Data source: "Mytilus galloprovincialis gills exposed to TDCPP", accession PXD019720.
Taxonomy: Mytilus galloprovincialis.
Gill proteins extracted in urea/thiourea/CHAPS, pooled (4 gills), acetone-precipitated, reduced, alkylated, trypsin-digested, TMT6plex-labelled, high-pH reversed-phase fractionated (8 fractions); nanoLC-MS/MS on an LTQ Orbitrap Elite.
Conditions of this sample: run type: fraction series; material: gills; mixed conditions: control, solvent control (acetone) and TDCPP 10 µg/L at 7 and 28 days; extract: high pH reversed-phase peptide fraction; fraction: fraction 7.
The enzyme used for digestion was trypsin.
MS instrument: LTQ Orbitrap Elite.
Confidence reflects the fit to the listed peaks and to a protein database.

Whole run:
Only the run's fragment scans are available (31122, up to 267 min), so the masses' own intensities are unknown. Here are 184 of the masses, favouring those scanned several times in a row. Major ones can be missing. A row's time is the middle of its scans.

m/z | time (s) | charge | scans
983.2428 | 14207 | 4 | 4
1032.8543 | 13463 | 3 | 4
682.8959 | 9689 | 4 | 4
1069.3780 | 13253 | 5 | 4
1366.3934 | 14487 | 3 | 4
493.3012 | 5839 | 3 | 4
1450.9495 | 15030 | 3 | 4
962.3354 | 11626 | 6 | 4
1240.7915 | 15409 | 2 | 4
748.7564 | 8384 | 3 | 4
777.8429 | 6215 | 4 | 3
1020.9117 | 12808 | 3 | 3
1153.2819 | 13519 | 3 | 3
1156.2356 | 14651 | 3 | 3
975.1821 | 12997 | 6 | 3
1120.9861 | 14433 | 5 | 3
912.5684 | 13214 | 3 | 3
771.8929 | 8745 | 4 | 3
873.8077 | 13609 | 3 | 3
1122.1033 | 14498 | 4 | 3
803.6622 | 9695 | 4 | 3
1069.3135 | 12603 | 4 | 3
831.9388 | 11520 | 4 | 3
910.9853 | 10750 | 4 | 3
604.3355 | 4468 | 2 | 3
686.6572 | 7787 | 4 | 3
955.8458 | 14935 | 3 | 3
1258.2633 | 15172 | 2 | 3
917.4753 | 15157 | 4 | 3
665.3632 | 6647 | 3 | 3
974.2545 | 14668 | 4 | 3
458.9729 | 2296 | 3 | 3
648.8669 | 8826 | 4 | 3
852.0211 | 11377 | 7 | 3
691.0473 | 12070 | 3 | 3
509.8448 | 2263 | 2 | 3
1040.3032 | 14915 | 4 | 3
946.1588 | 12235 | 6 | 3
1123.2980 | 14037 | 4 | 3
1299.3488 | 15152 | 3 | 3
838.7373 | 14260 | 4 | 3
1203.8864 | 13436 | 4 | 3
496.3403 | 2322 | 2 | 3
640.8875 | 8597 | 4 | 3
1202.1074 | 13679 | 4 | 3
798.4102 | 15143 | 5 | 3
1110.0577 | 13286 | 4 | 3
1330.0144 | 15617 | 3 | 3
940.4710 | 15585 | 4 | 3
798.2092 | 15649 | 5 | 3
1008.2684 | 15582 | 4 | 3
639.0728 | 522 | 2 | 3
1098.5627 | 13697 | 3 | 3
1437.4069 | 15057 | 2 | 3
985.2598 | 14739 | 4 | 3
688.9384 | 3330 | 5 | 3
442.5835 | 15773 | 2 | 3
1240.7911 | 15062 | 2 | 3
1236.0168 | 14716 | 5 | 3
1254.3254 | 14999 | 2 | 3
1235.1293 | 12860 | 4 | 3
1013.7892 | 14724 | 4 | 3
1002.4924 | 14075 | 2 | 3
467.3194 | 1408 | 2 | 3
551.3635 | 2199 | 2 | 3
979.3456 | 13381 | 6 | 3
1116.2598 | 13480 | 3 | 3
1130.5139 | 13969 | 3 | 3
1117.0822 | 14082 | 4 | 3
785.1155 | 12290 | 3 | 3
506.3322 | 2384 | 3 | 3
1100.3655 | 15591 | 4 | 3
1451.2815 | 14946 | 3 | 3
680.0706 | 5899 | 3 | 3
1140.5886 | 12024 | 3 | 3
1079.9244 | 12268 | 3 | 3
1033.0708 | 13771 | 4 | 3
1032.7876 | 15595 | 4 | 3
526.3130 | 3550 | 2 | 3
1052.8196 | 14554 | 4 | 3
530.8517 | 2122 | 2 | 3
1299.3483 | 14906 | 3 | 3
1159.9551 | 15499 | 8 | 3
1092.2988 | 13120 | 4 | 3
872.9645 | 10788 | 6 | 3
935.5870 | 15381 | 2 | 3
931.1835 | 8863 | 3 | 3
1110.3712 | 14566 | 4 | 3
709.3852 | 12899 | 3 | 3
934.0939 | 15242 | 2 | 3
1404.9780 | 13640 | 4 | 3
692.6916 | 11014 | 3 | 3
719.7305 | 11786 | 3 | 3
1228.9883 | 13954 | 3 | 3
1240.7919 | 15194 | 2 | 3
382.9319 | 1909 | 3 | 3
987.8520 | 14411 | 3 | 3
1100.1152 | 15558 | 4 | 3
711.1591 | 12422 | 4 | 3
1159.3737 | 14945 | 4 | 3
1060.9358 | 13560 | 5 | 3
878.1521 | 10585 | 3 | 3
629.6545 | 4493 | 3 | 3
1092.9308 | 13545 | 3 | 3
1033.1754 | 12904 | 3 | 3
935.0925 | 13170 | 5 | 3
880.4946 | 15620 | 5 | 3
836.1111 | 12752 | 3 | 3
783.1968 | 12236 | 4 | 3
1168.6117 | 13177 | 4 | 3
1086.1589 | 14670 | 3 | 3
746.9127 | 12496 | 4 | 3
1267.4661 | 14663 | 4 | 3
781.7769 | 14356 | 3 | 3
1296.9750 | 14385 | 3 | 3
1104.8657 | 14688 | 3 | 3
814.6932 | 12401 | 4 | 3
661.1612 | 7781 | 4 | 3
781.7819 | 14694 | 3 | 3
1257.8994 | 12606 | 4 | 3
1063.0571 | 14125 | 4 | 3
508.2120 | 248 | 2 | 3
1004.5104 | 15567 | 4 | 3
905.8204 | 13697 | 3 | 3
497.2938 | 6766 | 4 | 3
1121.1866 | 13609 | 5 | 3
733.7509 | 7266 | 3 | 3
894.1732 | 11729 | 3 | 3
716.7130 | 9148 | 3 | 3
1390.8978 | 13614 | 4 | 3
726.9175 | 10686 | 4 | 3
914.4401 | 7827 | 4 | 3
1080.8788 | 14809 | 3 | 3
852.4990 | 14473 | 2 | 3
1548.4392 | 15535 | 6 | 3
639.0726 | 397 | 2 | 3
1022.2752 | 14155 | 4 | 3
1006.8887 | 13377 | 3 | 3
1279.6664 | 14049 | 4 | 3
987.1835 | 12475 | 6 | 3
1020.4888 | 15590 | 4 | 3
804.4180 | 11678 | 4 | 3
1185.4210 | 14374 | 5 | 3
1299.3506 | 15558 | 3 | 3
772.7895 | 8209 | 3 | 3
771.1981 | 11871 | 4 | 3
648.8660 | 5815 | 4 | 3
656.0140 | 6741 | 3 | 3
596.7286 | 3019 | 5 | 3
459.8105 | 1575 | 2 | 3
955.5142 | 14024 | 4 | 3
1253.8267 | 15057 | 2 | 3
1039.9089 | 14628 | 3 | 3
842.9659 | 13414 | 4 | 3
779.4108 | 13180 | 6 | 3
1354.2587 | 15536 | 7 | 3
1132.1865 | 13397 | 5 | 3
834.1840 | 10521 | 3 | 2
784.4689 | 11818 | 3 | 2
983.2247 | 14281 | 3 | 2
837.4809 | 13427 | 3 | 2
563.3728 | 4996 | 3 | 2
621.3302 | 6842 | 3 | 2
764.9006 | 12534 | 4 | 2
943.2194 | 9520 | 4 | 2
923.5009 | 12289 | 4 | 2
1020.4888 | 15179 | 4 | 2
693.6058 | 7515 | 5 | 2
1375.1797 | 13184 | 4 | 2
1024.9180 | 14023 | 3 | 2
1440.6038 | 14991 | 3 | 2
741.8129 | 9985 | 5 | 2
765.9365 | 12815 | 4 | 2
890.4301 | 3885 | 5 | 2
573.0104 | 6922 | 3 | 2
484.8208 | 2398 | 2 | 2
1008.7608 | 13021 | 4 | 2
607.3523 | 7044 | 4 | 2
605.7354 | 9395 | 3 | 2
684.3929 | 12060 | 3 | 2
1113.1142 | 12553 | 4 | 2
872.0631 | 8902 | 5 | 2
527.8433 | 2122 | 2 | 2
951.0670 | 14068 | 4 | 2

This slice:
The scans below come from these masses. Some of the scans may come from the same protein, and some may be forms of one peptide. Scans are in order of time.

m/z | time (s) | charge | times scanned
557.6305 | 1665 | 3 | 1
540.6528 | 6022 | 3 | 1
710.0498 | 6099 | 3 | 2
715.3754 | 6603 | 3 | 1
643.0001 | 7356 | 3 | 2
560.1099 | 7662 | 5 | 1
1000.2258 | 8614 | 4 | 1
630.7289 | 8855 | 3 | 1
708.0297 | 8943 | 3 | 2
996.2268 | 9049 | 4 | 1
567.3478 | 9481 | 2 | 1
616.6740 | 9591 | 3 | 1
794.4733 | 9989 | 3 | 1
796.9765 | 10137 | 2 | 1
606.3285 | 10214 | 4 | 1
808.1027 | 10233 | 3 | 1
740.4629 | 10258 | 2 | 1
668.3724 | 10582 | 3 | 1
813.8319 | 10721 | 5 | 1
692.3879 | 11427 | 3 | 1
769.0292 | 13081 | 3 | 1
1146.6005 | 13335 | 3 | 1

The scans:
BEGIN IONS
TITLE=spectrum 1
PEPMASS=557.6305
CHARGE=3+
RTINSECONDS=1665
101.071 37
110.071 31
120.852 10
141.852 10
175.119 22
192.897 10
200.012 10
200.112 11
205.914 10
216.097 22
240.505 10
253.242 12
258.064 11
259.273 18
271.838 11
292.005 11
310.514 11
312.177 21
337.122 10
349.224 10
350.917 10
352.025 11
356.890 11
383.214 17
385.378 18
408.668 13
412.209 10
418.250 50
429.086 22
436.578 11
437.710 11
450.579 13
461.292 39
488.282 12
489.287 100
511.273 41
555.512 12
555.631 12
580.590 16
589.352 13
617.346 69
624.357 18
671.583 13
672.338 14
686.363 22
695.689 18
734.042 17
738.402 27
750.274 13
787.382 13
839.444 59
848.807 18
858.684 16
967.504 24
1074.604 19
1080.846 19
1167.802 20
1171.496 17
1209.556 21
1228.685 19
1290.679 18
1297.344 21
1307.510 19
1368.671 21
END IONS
Peptide candidates:
1. [+229.1629]-STAQSQTNLQAHR - firm, 99%
Protein: ESCRT-I complex subunit VPS37 (MGAL_10B061695, A0A8B6C7T5)
Interpreted peaks: 101.071 is Imm-Q, 110.071 is Imm-H, 175.119 is y1, 216.097 is internal-QS, 312.177 is y2, 383.214 is y3, 418.250 is b2, 461.292 is a3, 489.287 is b3, 511.273 is y4, 589.352 is a4, 617.346 is b4, 624.357 is y5, 686.363 is b5-H2O, 738.402 is y6, 839.444 is y7, 967.504 is y8

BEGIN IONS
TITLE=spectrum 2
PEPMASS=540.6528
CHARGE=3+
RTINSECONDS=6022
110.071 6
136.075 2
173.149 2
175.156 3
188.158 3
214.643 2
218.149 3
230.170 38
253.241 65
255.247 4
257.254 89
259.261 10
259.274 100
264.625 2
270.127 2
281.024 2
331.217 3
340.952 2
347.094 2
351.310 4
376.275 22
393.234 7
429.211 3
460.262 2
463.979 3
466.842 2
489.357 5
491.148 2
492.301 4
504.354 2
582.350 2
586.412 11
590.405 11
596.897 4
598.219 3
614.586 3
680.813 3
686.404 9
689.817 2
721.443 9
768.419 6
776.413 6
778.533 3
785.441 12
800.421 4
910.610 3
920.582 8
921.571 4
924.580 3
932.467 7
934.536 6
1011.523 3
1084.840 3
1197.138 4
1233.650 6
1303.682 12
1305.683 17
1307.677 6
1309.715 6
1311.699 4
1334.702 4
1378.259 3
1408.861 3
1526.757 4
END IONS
Peptide candidates:
1. [+229.1629]-TK[+229.1629]MDYFK[+229.1629] - good, 85%
2. none of these - speculative, 15%
Protein: Lupus La protein (MGAL_10B084019, A0A8B6G660)
Interpreted peaks: 136.075 is Imm-Y, 230.170 is intact tag, 331.217 is b1, 376.275 is y1, 686.404 is y3, 932.467 is y5, 934.536 is b4

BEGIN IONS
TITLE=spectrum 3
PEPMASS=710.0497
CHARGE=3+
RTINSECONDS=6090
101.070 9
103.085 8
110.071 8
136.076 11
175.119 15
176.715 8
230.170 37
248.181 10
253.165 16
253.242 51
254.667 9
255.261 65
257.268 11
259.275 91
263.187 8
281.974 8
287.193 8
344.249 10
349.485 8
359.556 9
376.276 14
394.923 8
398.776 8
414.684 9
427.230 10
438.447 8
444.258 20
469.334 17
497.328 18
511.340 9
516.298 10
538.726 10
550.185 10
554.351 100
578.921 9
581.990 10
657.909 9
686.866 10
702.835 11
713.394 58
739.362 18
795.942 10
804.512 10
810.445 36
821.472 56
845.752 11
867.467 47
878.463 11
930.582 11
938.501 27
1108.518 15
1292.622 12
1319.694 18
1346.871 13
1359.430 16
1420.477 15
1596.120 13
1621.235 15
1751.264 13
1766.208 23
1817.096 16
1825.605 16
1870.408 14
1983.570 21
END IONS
Peptide candidates:
1. [+229.1629]-GPLGPP[+15.9949]GPSGQAGPP[+15.9949]GVP[+15.9949]GVR - fair, 70%
2. none of these - speculative, 30%
Protein: Collagen, type IX, alpha (MGAL_10B012587, A0A8B6GDL1), if the peptide is right
Interpreted peaks: 101.070 is Imm-Q, 175.119 is y1, 230.170 is intact tag, 287.193 is b1, 427.230 is y4-NH3, 444.258 is y4, 469.334 is a3, 497.328 is b3, 554.351 is b4, 713.394 is y7, 810.445 is y8, 821.472 is b7, 867.467 is y9, 938.501 is y10

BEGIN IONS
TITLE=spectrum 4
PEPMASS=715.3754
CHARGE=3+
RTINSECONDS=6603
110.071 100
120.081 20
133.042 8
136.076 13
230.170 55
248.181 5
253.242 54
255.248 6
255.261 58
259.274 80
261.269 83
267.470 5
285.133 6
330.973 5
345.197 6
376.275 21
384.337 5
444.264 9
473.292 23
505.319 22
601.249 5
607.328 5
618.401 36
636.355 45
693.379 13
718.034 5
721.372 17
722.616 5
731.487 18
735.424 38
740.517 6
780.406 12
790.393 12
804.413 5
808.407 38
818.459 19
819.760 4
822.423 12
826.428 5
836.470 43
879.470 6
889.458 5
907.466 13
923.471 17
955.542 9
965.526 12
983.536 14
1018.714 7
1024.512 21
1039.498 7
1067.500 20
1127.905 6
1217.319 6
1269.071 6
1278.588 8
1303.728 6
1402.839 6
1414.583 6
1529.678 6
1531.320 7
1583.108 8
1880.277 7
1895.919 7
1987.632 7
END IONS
Peptide candidates:
1. [+229.1629]-GSVYVTFHTTEGMEK[+229.1629] - firm, 99%
Protein: Lupus La protein (MGAL_10B084019, A0A8B6G660)
Interpreted peaks: 110.071 is Imm-H, 120.081 is Imm-F, 136.076 is Imm-Y, 230.170 is intact tag, 376.275 is y1, 473.292 is b3, 505.319 is y2, 636.355 is b4, 693.379 is y4, 735.424 is b5, 804.413 is y5-H2O, 818.459 is b6-H2O, 822.423 is y5, 836.470 is b6, 923.471 is y6, 955.542 is a7, 965.526 is b7-H2O, 983.536 is b7, 1024.512 is y7

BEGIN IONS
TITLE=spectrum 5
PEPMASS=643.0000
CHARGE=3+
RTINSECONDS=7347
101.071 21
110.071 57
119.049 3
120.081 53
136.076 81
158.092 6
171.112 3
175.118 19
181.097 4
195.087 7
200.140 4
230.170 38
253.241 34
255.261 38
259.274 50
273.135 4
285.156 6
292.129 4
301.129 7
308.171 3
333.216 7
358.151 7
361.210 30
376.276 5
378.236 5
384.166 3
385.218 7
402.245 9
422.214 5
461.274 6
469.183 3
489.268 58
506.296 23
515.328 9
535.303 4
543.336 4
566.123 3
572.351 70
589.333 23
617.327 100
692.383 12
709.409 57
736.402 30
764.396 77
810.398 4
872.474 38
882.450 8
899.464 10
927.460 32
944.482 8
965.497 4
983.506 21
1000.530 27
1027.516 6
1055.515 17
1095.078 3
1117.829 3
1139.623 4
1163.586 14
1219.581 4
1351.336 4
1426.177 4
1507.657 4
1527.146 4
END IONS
Peptide candidates:
1. [+229.1629]-MQQFYQYHGINLR - firm, 99%
Protein: Uncharacterized protein (MGAL_10B048345, A0A8B6EE40)
Interpreted peaks: 101.071 is Imm-Q, 110.071 is Imm-H, 120.081 is Imm-F, 136.076 is Imm-Y, 158.092 is y1-NH3, 171.112 is internal-GI, 175.118 is y1, 195.087 is internal-HG, 230.170 is intact tag, 273.135 is internal-YH-CO, 285.156 is internal-GIN, 292.129 is internal-YQ, 301.129 is internal-YH, 308.171 is internal-HGI, 333.216 is a1, 358.151 is internal-YHG, 361.210 is b1, 385.218 is y3-NH3, 402.245 is y3, 422.214 is internal-HGIN, 461.274 is a2, 489.268 is b2, 515.328 is y4, 572.351 is y5, 589.333 is a3, 617.327 is b3, 692.383 is y6-NH3, 709.409 is y6, 736.402 is a4, 764.396 is b4, 872.474 is y7, 899.464 is a5, 927.460 is b5, 983.506 is y8-NH3, 1000.530 is y8, 1027.516 is a6, 1055.515 is b6, 1163.586 is y9

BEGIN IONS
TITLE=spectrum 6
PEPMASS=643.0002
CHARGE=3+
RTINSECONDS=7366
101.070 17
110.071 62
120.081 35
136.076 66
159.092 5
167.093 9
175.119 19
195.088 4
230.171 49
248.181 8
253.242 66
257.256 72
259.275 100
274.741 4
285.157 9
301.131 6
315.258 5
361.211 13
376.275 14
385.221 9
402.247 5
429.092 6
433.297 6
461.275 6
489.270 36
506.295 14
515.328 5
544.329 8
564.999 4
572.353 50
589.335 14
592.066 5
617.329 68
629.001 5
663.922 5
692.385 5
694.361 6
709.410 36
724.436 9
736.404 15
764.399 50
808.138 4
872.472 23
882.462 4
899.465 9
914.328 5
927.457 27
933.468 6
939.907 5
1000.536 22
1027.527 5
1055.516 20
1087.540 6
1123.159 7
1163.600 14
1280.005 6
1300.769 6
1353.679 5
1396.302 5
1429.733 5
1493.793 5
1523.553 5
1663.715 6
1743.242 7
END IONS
Same precursor as scan 5 and at about the same time. Recurring here: scan 5's y1, y3, y4, y5, y6, y7, y8 and y9.
Peptide candidates:
1. [+229.1629]-MQQFYQYHGINLR - firm, 99%
Protein: Uncharacterized protein (MGAL_10B048345, A0A8B6EE40)
Interpreted peaks: 101.070 is Imm-Q, 110.071 is Imm-H, 120.081 is Imm-F, 136.076 is Imm-Y, 167.093 is internal-HG-CO, 175.119 is y1, 195.088 is internal-HG, 230.171 is intact tag, 285.157 is internal-GIN, 301.131 is internal-YH, 361.211 is b1, 385.221 is y3-NH3, 402.247 is y3, 461.275 is a2, 489.270 is b2, 515.328 is y4, 572.353 is y5, 589.335 is a3, 617.329 is b3, 692.385 is y6-NH3, 709.410 is y6, 736.404 is a4, 764.399 is b4, 872.472 is y7, 899.465 is a5, 927.457 is b5, 1000.536 is y8, 1027.527 is a6, 1055.516 is b6, 1163.600 is y9

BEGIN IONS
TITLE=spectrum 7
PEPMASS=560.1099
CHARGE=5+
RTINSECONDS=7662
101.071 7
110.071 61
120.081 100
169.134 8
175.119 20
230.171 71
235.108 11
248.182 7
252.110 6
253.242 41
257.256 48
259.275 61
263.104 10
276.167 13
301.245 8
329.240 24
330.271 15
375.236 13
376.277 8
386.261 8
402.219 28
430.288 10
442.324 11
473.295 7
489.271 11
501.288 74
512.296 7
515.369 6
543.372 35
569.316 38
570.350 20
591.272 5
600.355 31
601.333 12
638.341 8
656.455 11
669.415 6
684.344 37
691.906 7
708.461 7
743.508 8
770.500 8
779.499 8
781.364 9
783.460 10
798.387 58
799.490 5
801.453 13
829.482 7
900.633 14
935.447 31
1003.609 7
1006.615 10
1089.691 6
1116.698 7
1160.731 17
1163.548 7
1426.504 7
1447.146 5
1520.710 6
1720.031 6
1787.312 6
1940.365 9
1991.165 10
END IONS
Peptide candidates:
1. [+229.1629]-VLTK[+229.1629]PVFQDFDLHNN[+0.9840]GHVTR - firm, 99%
Protein: Uncharacterized protein (MGAL_10B048345, A0A8B6EE40)
Interpreted peaks: 101.071 is Imm-Q, 110.071 is Imm-H, 120.081 is Imm-F, 175.119 is y1, 230.171 is intact tag, 235.108 is internal-DF-CO, 252.110 is internal-HN, 263.104 is internal-DF, 276.167 is y2, 301.245 is a1, 329.240 is b1, 375.236 is y3, 442.324 is b2, 512.296 is y4, 543.372 is b3, 569.316 is y5, 684.344 is y6, 781.364 is y7-NH3, 798.387 is y7, 900.633 is b4, 935.447 is y8, 1163.548 is y10

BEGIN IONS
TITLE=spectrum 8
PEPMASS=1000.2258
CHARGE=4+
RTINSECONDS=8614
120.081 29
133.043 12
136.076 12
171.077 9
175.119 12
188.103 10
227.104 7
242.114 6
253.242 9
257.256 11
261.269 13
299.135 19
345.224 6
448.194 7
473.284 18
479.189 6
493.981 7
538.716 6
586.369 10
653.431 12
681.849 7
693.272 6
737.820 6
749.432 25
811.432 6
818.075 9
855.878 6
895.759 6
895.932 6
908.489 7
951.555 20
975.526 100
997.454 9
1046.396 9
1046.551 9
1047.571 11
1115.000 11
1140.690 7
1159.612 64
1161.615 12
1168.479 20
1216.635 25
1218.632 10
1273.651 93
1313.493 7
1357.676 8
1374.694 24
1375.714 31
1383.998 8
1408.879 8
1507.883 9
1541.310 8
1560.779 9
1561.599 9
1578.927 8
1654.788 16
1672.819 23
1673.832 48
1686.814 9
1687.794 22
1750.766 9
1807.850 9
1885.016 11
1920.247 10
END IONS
Peptide candidates:
1. [+229.1629]-RGPIGPSGP[+15.9949]P[+15.9949]GYC[+57.0215]EFC[+57.0215]NFAP[+15.9949]GQTGGP[+15.9949]APEYIQLGR - speculative, 35%
2. none of these - fair, 65%
Protein: Collagen, type IX, alpha (MGAL_10B012587, A0A8B6GDL1), if the peptide is right
Interpreted peaks: 120.081 is Imm-F, 133.043 is Imm-C(cam), 136.076 is Imm-Y, 171.077 is internal-GP[+15.9949], 175.119 is y1, 227.104 is internal-P[+15.9949]P[+15.9949], 242.114 is internal-GPS, 299.135 is internal-P[+15.9949]GQ, 345.224 is y3, 473.284 is y4, 586.369 is y5, 653.431 is b4, 749.432 is y6, 951.555 is b8, 975.526 is y8, 997.454 is b16++, 1046.551 is y9, 1047.571 is b9-NH3, 1159.612 is y10, 1216.635 is y11, 1273.651 is y12, 1357.676 is y13-NH3, 1374.694 is y13, 1672.819 is y16, 1686.814 is b14

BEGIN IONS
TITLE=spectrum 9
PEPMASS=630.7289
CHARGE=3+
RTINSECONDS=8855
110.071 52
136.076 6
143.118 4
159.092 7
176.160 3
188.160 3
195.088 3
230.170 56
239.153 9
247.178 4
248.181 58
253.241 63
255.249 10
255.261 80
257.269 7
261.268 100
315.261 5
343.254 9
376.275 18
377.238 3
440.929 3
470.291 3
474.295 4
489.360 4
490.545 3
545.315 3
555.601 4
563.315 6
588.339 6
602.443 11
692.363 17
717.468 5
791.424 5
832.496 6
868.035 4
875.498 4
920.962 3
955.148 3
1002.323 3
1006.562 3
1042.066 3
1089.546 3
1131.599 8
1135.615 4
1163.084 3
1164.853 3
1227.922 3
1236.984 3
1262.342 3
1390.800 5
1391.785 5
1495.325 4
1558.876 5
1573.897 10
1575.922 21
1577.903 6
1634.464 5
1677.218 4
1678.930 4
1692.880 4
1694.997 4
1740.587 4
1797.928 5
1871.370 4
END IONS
Peptide candidates:
1. [+229.1629]-IMNIK[+229.1629]DDLIK[+229.1629] - good, 90%
Protein: Smoothelin (MGAL_10B010372, A0A8B6CU42)
Interpreted peaks: 230.170 is intact tag, 315.261 is a1, 343.254 is b1, 376.275 is y1, 474.295 is b2, 489.360 is y2, 588.339 is b3, 602.443 is y3, 717.468 is y4, 832.496 is y5

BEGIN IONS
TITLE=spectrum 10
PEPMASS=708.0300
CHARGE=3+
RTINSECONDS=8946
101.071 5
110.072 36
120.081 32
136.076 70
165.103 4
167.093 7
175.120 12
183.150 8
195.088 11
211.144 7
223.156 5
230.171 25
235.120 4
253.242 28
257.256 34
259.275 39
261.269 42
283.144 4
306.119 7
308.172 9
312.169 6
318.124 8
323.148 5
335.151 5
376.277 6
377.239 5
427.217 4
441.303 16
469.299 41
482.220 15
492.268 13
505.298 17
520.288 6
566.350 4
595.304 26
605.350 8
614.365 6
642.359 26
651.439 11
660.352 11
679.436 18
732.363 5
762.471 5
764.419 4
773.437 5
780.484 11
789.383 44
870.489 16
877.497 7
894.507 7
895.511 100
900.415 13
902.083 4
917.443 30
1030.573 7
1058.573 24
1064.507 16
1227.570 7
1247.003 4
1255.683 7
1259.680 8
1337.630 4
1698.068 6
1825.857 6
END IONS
Peptide candidates:
1. [+229.1629]-FQHYFDNAPLMTVPGR - firm, 99%
Protein: RNA helicase (MGAL_10B046676, A0A8B6EDS8)
Interpreted peaks: 101.071 is Imm-Q, 110.072 is Imm-H, 120.081 is Imm-F, 136.076 is Imm-Y, 165.103 is y3++, 175.120 is y1, 230.171 is intact tag, 283.144 is internal-NAP, 312.169 is y3-NH3, 377.239 is b1, 505.298 is b2, 614.365 is a3, 642.359 is b3, 660.352 is y6, 773.437 is y7, 870.489 is y8

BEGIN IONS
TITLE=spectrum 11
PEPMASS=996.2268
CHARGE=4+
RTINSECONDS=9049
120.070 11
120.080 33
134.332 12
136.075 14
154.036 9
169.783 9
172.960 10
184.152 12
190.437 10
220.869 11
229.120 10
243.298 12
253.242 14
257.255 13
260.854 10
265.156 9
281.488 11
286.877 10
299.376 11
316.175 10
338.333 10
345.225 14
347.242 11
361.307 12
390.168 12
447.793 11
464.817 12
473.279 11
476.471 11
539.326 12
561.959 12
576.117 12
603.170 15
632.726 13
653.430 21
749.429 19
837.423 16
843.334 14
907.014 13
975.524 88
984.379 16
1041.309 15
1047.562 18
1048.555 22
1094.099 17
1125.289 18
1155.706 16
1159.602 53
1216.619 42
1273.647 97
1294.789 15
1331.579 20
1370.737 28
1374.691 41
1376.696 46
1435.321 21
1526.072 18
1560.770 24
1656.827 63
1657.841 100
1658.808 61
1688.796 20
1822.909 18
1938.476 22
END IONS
Peptide candidates:
1. [+229.1629]-RGPIGP[+15.9949]SGPP[+15.9949]GYC[+57.0215]EFC[+57.0215]NFAPGQTGGP[+15.9949]APEYIQLGR - speculative, 15%
2. [+229.1629]-RGPIGPSGP[+15.9949]P[+15.9949]GYC[+57.0215]EFC[+57.0215]NFAPGQTGGP[+15.9949]APEYIQLGR - speculative, 15%
3. none of these - fair, 70%
Same sequence; the site is what is uncertain.
Protein: Collagen, type IX, alpha (MGAL_10B012587, A0A8B6GDL1), if the peptide is right
Interpreted peaks, taking the likeliest candidate: 120.080 is Imm-F, 136.075 is Imm-Y, 345.225 is y3, 473.279 is y4, 653.430 is b4, 749.429 is y6, 975.524 is y8, 1047.562 is b9-NH3, 1159.602 is y10, 1216.619 is y11, 1273.647 is y12, 1374.691 is y13, 1656.827 is y16, 1657.841 is y16 isotope

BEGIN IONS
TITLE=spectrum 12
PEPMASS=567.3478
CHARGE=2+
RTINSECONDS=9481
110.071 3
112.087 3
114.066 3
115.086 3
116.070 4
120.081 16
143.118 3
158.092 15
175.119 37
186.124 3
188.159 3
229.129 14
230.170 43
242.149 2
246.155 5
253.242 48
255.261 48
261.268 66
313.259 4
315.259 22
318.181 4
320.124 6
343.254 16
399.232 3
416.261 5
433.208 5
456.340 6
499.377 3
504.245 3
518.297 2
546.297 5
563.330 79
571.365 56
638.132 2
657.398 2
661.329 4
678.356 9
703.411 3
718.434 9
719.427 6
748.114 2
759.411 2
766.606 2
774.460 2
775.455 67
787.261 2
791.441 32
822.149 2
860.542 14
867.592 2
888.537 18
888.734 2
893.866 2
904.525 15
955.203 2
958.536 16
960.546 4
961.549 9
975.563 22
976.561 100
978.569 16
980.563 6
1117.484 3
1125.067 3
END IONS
Peptide candidates:
1. [+229.1629]-ILDFGLAR - firm, 98%
Protein: mitogen-activated protein kinase (V9P9M1)
Interpreted peaks: 112.087 is Imm-R-NH3, 120.081 is Imm-F, 158.092 is y1-NH3, 175.119 is y1, 229.129 is y2-NH3, 230.170 is intact tag, 242.149 is internal-GLA, 246.155 is y2, 315.259 is a1, 318.181 is internal-FGL, 320.124 is internal-DFG, 343.254 is b1, 399.232 is y4-NH3, 416.261 is y4, 433.208 is internal-LDFG, 456.340 is b2, 546.297 is y5-NH3, 563.330 is y5, 571.365 is b3, 661.329 is y6-NH3, 678.356 is y6, 718.434 is b4, 775.455 is b5, 791.441 is y7, 860.542 is a6, 888.537 is b6

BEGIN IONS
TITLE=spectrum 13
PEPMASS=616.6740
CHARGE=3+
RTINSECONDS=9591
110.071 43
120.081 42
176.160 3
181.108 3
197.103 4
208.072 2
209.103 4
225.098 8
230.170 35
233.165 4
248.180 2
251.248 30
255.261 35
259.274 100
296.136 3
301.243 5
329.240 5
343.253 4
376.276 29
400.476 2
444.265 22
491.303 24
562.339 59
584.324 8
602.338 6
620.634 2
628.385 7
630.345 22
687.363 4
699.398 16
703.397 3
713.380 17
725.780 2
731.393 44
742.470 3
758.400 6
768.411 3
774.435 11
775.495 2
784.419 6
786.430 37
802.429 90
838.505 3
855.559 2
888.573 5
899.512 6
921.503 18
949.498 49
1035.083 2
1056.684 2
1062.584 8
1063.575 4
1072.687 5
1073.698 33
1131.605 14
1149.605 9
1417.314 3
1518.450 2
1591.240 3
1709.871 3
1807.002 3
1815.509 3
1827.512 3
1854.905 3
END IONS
Peptide candidates:
1. [+229.1629]-VDWTAFISHADK[+229.1629] - firm, 99%
Protein: Collagen, type IX, alpha (MGAL_10B012587, A0A8B6GDL1)
Interpreted peaks: 110.071 is Imm-H, 120.081 is Imm-F, 181.108 is internal-HA-CO, 197.103 is internal-SH-CO, 209.103 is internal-HA, 225.098 is internal-SH, 230.170 is intact tag, 296.136 is internal-SHA, 301.243 is a1, 329.240 is b1, 376.276 is y1, 444.265 is b2, 491.303 is y2, 562.339 is y3, 630.345 is b3, 699.398 is y4, 703.397 is a4, 713.380 is b4-H2O, 731.393 is b4, 774.435 is a5, 784.419 is b5-H2O, 786.430 is y5, 802.429 is b5, 899.512 is y6, 921.503 is a6, 949.498 is b6, 1062.584 is b7, 1131.605 is b8-H2O, 1149.605 is b8

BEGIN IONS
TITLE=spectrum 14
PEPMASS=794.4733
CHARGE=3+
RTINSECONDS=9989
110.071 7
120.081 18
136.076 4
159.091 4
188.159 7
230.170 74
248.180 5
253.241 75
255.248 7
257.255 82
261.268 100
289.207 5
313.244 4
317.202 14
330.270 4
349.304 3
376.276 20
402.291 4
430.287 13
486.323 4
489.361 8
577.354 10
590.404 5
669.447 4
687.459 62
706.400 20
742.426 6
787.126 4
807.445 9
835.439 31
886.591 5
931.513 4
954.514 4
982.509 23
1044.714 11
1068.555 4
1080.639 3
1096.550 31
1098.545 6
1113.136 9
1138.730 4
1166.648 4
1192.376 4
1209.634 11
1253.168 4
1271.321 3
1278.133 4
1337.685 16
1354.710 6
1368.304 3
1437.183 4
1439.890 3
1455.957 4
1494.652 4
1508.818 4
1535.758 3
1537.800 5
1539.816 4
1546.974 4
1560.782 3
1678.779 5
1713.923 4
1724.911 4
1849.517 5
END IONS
Peptide candidates:
1. [+229.1629]-SIFEEFNIQK[+229.1629]PTIK[+229.1629] - firm, 99%
Protein: RNA helicase (MGAL_10B046676, A0A8B6EDS8)
Interpreted peaks: 120.081 is Imm-F, 230.170 is intact tag, 289.207 is a1, 317.202 is b1, 376.276 is y1, 402.291 is a2, 430.287 is b2, 489.361 is y2, 577.354 is b3, 590.404 is y3, 669.447 is y4-H2O, 687.459 is y4, 706.400 is b4, 807.445 is a5, 835.439 is b5, 954.514 is a6, 982.509 is b6, 1044.714 is y5, 1068.555 is a7, 1096.550 is b7, 1209.634 is b8, 1337.685 is b9, 1546.974 is y9

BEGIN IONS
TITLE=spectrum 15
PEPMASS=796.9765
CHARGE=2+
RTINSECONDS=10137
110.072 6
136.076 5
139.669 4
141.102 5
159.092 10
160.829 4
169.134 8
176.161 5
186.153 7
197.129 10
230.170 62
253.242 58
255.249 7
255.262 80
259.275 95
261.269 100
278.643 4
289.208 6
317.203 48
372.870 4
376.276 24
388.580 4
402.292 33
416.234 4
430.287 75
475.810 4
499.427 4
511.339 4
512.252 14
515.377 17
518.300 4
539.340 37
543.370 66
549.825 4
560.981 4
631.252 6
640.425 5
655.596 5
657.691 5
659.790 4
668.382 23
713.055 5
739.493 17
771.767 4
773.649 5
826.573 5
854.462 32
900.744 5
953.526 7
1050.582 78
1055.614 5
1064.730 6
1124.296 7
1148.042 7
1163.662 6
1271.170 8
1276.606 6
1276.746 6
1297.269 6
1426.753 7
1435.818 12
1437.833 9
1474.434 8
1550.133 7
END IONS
Peptide candidates:
1. [+229.1629]-SLLPVWEYK[+229.1629] - firm, 99%
Protein: RNA helicase (MGAL_10B046676, A0A8B6EDS8)
Interpreted peaks: 136.076 is Imm-Y, 159.092 is Imm-W, 169.134 is internal-PV-CO, 197.129 is internal-PV, 230.170 is intact tag, 289.208 is a1, 317.203 is b1, 376.276 is y1, 402.292 is a2, 430.287 is b2, 512.252 is internal-PVWE, 515.377 is a3, 539.340 is y2, 543.370 is b3, 640.425 is b4, 668.382 is y3, 739.493 is b5, 854.462 is y4, 953.526 is y5, 1050.582 is y6, 1163.662 is y7, 1276.746 is y8

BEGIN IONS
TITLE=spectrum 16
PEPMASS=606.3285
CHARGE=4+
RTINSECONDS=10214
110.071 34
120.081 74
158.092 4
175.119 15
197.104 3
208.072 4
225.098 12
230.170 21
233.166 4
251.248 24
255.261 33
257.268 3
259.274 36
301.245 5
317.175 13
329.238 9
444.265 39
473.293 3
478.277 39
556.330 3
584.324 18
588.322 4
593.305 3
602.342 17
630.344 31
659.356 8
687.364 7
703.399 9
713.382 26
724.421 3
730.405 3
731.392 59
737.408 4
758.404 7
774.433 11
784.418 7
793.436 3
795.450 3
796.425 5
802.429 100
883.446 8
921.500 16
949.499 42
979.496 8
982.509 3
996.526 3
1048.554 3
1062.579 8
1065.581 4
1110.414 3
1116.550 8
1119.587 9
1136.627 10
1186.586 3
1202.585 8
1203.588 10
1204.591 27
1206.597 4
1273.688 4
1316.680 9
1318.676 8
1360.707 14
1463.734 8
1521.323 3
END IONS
Compared with scan 13, this peptide measures about 574.28 Da heavier. Shared peaks include that scan's b1, b2, b3, b4, b5, b6 and b7. Moved by the same mass: that scan's y2 to 1065.581 (y7 here), y3 to 1136.627 (y8 here), y4 to 1273.688 (y9 here), y5 to 1360.707 (y10 here).
Peptide candidates:
1. [+229.1629]-VDWTAFISHADK[+229.1629]DVGFR - firm, 99%
Protein: Collagen, type IX, alpha (MGAL_10B012587, A0A8B6GDL1)
Interpreted peaks: 110.071 is Imm-H, 120.081 is Imm-F, 158.092 is y1-NH3, 175.119 is y1, 197.104 is internal-SH-CO, 225.098 is internal-SH, 230.170 is intact tag, 301.245 is a1, 329.238 is b1, 444.265 is b2, 473.293 is internal-DK[+229.1629], 478.277 is y4, 588.322 is internal-DK[+229.1629]D, 593.305 is y5, 602.342 is a3, 630.344 is b3, 659.356 is internal-ADK[+229.1629]D, 703.399 is a4, 713.382 is b4-H2O, 731.392 is b4, 737.408 is y11++, 774.433 is a5, 784.418 is b5-H2O, 802.429 is b5, 921.500 is a6, 949.499 is b6, 1048.554 is y7-NH3, 1062.579 is b7, 1065.581 is y7, 1119.587 is y8-NH3, 1136.627 is y8, 1273.688 is y9, 1360.707 is y10

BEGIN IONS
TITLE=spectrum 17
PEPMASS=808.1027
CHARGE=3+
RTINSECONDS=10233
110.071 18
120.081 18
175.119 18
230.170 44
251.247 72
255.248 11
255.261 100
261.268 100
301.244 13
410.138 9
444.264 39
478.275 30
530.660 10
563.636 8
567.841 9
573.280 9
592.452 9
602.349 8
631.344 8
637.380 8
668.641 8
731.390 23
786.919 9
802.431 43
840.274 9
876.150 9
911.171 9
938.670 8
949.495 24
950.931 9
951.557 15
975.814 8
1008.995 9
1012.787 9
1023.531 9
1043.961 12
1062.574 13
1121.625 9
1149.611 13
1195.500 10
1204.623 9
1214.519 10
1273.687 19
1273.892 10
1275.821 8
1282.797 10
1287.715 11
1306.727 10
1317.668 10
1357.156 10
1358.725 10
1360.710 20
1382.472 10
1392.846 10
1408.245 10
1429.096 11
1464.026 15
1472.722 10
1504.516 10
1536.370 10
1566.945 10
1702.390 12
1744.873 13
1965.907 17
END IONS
The same neutral mass as scan 16, in a different charge state and at about the same time. Recurring here: scan 16's b4, b5, b6, b7, y1, y4, y9 and y10.
Peptide candidates:
1. [+229.1629]-VDWTAFISHADK[+229.1629]DVGFR - firm, 99%
Protein: Collagen, type IX, alpha (MGAL_10B012587, A0A8B6GDL1)
Interpreted peaks: 110.071 is Imm-H, 120.081 is Imm-F, 175.119 is y1, 230.170 is intact tag, 301.244 is a1, 444.264 is b2, 478.275 is y4, 602.349 is a3, 731.390 is b4, 802.431 is b5, 949.495 is b6, 1062.574 is b7, 1149.611 is b8, 1273.687 is y9, 1360.710 is y10, 1472.722 is b11

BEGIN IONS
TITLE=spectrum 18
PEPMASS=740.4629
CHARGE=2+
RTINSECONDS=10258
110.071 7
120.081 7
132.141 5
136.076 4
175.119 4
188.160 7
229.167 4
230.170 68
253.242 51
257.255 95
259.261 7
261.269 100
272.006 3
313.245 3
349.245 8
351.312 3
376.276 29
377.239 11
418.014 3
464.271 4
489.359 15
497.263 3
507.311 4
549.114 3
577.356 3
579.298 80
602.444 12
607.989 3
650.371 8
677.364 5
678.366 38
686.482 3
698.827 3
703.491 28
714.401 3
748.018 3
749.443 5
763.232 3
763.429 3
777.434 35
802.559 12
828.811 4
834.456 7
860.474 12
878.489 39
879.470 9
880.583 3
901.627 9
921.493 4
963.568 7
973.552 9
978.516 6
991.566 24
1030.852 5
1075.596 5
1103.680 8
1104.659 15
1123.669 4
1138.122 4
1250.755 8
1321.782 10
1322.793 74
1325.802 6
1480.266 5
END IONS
Peptide candidates:
1. [+229.1629]-FSDVVTLIK[+229.1629] - firm, 99%
Protein: type I protein arginine methyltransferase (MGAL_10B094014, A0A8B6E7Z6)
Interpreted peaks: 120.081 is Imm-F, 230.170 is intact tag, 349.245 is a1, 376.276 is y1, 377.239 is b1, 464.271 is b2, 489.359 is y2, 579.298 is b3, 602.444 is y3, 650.371 is a4, 678.366 is b4, 703.491 is y4, 749.443 is a5, 777.434 is b5, 802.559 is y5, 860.474 is b6-H2O, 878.489 is b6, 901.627 is y6, 963.568 is a7, 973.552 is b7-H2O, 991.566 is b7, 1103.680 is y8, 1104.659 is b8

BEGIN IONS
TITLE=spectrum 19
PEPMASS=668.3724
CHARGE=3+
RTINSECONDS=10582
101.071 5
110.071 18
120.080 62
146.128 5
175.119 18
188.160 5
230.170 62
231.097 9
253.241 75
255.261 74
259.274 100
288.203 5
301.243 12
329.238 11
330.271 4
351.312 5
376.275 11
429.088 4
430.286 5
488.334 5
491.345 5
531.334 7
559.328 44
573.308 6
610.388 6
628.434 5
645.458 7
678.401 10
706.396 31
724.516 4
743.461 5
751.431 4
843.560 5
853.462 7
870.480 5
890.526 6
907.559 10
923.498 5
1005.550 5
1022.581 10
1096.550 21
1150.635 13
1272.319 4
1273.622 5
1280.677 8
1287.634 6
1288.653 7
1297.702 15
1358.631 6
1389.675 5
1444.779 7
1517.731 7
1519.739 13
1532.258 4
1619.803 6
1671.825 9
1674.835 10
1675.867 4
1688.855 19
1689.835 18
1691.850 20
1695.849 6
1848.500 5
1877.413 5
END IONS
Peptide candidates:
1. [+229.1629]-VTEFFQDFDK[+229.1629]LR - firm, 99%
Protein: Uncharacterized protein (MGAL_10B048345, A0A8B6EE40)
Interpreted peaks: 101.071 is Imm-Q, 120.080 is Imm-F, 175.119 is y1, 230.170 is intact tag, 288.203 is y2, 301.243 is a1, 329.238 is b1, 430.286 is b2, 531.334 is a3, 559.328 is b3, 628.434 is y3-NH3, 645.458 is y3, 678.401 is a4, 706.396 is b4, 743.461 is y4-NH3, 853.462 is b5, 890.526 is y5-NH3, 907.559 is y5, 1005.550 is y6-NH3, 1022.581 is y6, 1096.550 is b7, 1150.635 is y7, 1280.677 is y8-NH3, 1297.702 is y8, 1358.631 is b9, 1444.779 is y9

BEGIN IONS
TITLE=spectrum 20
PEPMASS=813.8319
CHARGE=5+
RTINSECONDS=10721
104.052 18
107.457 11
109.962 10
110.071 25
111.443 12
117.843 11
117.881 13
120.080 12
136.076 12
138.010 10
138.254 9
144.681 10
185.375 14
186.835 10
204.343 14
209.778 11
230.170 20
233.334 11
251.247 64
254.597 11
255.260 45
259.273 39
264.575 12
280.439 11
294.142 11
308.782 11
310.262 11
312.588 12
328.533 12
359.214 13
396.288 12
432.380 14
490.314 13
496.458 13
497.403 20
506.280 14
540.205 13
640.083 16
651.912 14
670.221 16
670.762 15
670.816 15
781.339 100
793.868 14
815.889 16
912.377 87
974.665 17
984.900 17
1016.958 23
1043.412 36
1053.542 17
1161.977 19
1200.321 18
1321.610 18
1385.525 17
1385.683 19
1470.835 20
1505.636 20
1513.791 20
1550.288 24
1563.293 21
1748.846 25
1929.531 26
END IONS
Peptide candidates:
1. [+229.1629]-EFC[+57.0215]DMMENAFNIPNLDK[+229.1629]K[+229.1629]PLQEVVRPSR - tentative, 60%
2. none of these - tentative, 40%
Protein: Uncharacterized protein (MGAL_10B048345, A0A8B6EE40), if the peptide is right
Interpreted peaks: 104.052 is Imm-M, 120.080 is Imm-F, 230.170 is intact tag, 359.214 is b1, 506.280 is b2, 781.339 is b4, 912.377 is b5, 1043.412 is b6

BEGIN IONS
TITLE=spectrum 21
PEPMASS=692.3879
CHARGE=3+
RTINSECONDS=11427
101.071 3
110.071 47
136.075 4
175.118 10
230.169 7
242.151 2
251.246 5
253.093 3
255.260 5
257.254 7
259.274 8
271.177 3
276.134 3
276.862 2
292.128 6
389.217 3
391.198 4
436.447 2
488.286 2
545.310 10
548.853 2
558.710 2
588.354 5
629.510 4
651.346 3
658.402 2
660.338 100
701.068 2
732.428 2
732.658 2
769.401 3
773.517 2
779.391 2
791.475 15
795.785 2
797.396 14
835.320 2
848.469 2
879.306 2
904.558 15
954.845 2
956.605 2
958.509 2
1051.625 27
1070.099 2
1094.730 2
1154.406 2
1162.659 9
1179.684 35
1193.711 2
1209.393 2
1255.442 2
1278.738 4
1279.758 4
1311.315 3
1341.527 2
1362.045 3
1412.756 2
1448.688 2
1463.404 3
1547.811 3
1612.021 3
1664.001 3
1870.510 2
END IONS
Peptide candidates:
1. [+229.1629]-LSDDHVQFLVYQILR - firm, 99%
Protein: mitogen-activated protein kinase (V9P9M1)
Interpreted peaks: 101.071 is Imm-Q, 110.071 is Imm-H, 136.075 is Imm-Y, 175.118 is y1, 230.169 is intact tag, 242.151 is internal-QI, 253.093 is internal-DH, 271.177 is y2-NH3, 276.134 is internal-QF, 292.128 is internal-YQ, 389.217 is internal-QFL, 391.198 is internal-VYQ, 488.286 is internal-VQFL, 545.310 is b3, 660.338 is b4, 769.401 is a5, 779.391 is b5-H2O, 791.475 is y6, 797.396 is b5, 904.558 is y7, 1051.625 is y8, 1162.659 is y9-NH3, 1179.684 is y9

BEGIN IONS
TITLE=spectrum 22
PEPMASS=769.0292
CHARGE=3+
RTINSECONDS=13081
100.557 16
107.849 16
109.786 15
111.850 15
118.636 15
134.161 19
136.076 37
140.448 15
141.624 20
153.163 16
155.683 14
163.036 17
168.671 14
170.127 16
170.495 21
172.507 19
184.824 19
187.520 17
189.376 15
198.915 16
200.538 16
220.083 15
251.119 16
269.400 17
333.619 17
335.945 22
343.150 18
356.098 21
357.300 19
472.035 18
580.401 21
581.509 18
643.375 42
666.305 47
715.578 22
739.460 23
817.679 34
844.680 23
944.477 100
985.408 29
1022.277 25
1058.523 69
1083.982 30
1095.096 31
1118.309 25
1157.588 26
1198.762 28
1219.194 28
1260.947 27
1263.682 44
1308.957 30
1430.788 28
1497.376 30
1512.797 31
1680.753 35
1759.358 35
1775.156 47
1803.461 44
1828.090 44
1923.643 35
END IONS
Peptide candidates:
1. [+229.1629]-INWWDNVYGFDMSC[+57.0215]IR - good, 90%
Protein: type I protein arginine methyltransferase (MGAL_10B094014, A0A8B6E7Z6)
Interpreted peaks: 136.076 is Imm-Y, 643.375 is b3, 666.305 is y5, 944.477 is b5, 985.408 is y8, 1058.523 is b6, 1157.588 is b7

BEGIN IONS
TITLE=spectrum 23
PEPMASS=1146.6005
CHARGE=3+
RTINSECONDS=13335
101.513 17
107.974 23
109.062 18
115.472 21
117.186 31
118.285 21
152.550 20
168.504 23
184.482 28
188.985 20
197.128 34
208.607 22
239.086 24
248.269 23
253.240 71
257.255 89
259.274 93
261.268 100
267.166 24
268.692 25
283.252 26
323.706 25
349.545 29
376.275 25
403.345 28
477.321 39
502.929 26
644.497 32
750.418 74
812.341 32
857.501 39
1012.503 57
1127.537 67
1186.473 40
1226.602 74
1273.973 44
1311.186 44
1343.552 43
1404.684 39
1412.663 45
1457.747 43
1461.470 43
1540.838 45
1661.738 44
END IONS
Peptide candidates:
1. [+229.1629]-EAIK[+229.1629]NYFTDFAPVAWVDFDTGDTK[+229.1629] - good, 90%
Protein: Lupus La protein (MGAL_10B084019, A0A8B6G660)
Interpreted peaks: 376.275 is y1, 477.321 is y2, 750.418 is y5, 1012.503 is y7, 1127.537 is y8, 1226.602 is y9, 1412.663 is y10, 1540.838 is b9

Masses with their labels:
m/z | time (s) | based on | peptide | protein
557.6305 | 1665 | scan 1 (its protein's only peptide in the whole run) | [+229.1629]-STAQSQTNLQAHR | ESCRT-I complex subunit VPS37 (A0A8B6C7T5) (rests on one peptide)
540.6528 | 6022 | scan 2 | [+229.1629]-TK[+229.1629]MDYFK[+229.1629] | Lupus La protein (A0A8B6G660)
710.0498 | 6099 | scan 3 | [+229.1629]-GPLGPP[+15.9949]GPSGQAGPP[+15.9949]GVP[+15.9949]GVR (uncertain) | Collagen, type IX, alpha (A0A8B6GDL1), if the peptide is right
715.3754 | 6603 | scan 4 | [+229.1629]-GSVYVTFHTTEGMEK[+229.1629] | Lupus La protein (A0A8B6G660)
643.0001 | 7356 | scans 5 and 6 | [+229.1629]-MQQFYQYHGINLR | Uncharacterized protein (A0A8B6EE40)
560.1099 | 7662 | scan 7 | [+229.1629]-VLTK[+229.1629]PVFQDFDLHNN[+0.9840]GHVTR | Uncharacterized protein (A0A8B6EE40)
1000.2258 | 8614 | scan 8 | [+229.1629]-RGPIGPSGP[+15.9949]P[+15.9949]GYC[+57.0215]EFC[+57.0215]NFAP[+15.9949]GQTGGP[+15.9949]APEYIQLGR (only a guess) | Collagen, type IX, alpha (A0A8B6GDL1), if the peptide is right
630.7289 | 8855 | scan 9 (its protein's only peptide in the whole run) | [+229.1629]-IMNIK[+229.1629]DDLIK[+229.1629] | Smoothelin (A0A8B6CU42) (rests on one peptide)
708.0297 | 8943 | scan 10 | [+229.1629]-FQHYFDNAPLMTVPGR | RNA helicase (A0A8B6EDS8)
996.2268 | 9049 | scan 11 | [+229.1629]-RGPIGP[+15.9949]SGPP[+15.9949]GYC[+57.0215]EFC[+57.0215]NFAPGQTGGP[+15.9949]APEYIQLGR (only a guess) | Collagen, type IX, alpha (A0A8B6GDL1), if the peptide is right
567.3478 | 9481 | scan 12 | [+229.1629]-ILDFGLAR | mitogen-activated protein kinase (V9P9M1)
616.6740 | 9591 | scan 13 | [+229.1629]-VDWTAFISHADK[+229.1629] | Collagen, type IX, alpha (A0A8B6GDL1)
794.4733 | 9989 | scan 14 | [+229.1629]-SIFEEFNIQK[+229.1629]PTIK[+229.1629] | RNA helicase (A0A8B6EDS8)
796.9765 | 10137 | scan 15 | [+229.1629]-SLLPVWEYK[+229.1629] | RNA helicase (A0A8B6EDS8)
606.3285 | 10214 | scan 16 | [+229.1629]-VDWTAFISHADK[+229.1629]DVGFR | Collagen, type IX, alpha (A0A8B6GDL1)
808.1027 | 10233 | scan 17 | [+229.1629]-VDWTAFISHADK[+229.1629]DVGFR | Collagen, type IX, alpha (A0A8B6GDL1)
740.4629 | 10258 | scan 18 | [+229.1629]-FSDVVTLIK[+229.1629] | type I protein arginine methyltransferase (A0A8B6E7Z6)
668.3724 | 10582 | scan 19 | [+229.1629]-VTEFFQDFDK[+229.1629]LR | Uncharacterized protein (A0A8B6EE40)
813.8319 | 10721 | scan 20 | [+229.1629]-EFC[+57.0215]DMMENAFNIPNLDK[+229.1629]K[+229.1629]PLQEVVRPSR (uncertain) | Uncharacterized protein (A0A8B6EE40), if the peptide is right
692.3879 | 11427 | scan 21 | [+229.1629]-LSDDHVQFLVYQILR | mitogen-activated protein kinase (V9P9M1)
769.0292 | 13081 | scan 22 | [+229.1629]-INWWDNVYGFDMSC[+57.0215]IR | type I protein arginine methyltransferase (A0A8B6E7Z6)
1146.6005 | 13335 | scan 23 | [+229.1629]-EAIK[+229.1629]NYFTDFAPVAWVDFDTGDTK[+229.1629] | Lupus La protein (A0A8B6G660)

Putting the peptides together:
- Scans 2, 4 and 23: 3 peptides of Lupus La protein (MGAL_10B084019, A0A8B6G660). These scans cover residues 195-209, 227-233 and 288-311 of its 416 residues.
- Scans 5, 6, 7 and 19: 3 peptides of Uncharacterized protein (MGAL_10B048345, A0A8B6EE40). These scans cover residues 219-230, 328-340 and 815-834 of its 1121 residues. Scan 20 may belong here too.
- Scans 10, 14 and 15: 3 peptides of RNA helicase (MGAL_10B046676, A0A8B6EDS8). These scans cover residues 34-47, 68-76 and 232-247 of its 732 residues.
- Scans 12 and 21: 2 peptides of mitogen-activated protein kinase (V9P9M1). These scans cover residues 124-138 and 168-175 of its 353 residues.
- Scans 13, 16 and 17: 2 peptides of Collagen, type IX, alpha (MGAL_10B012587, A0A8B6GDL1). These scans cover residues 741-757 of its 1000 residues. Scans 3, 8 and 11 may belong here too.
- Scans 18 and 22: 2 peptides of type I protein arginine methyltransferase (MGAL_10B094014, A0A8B6E7Z6). These scans cover residues 118-126 and 198-213 of its 357 residues.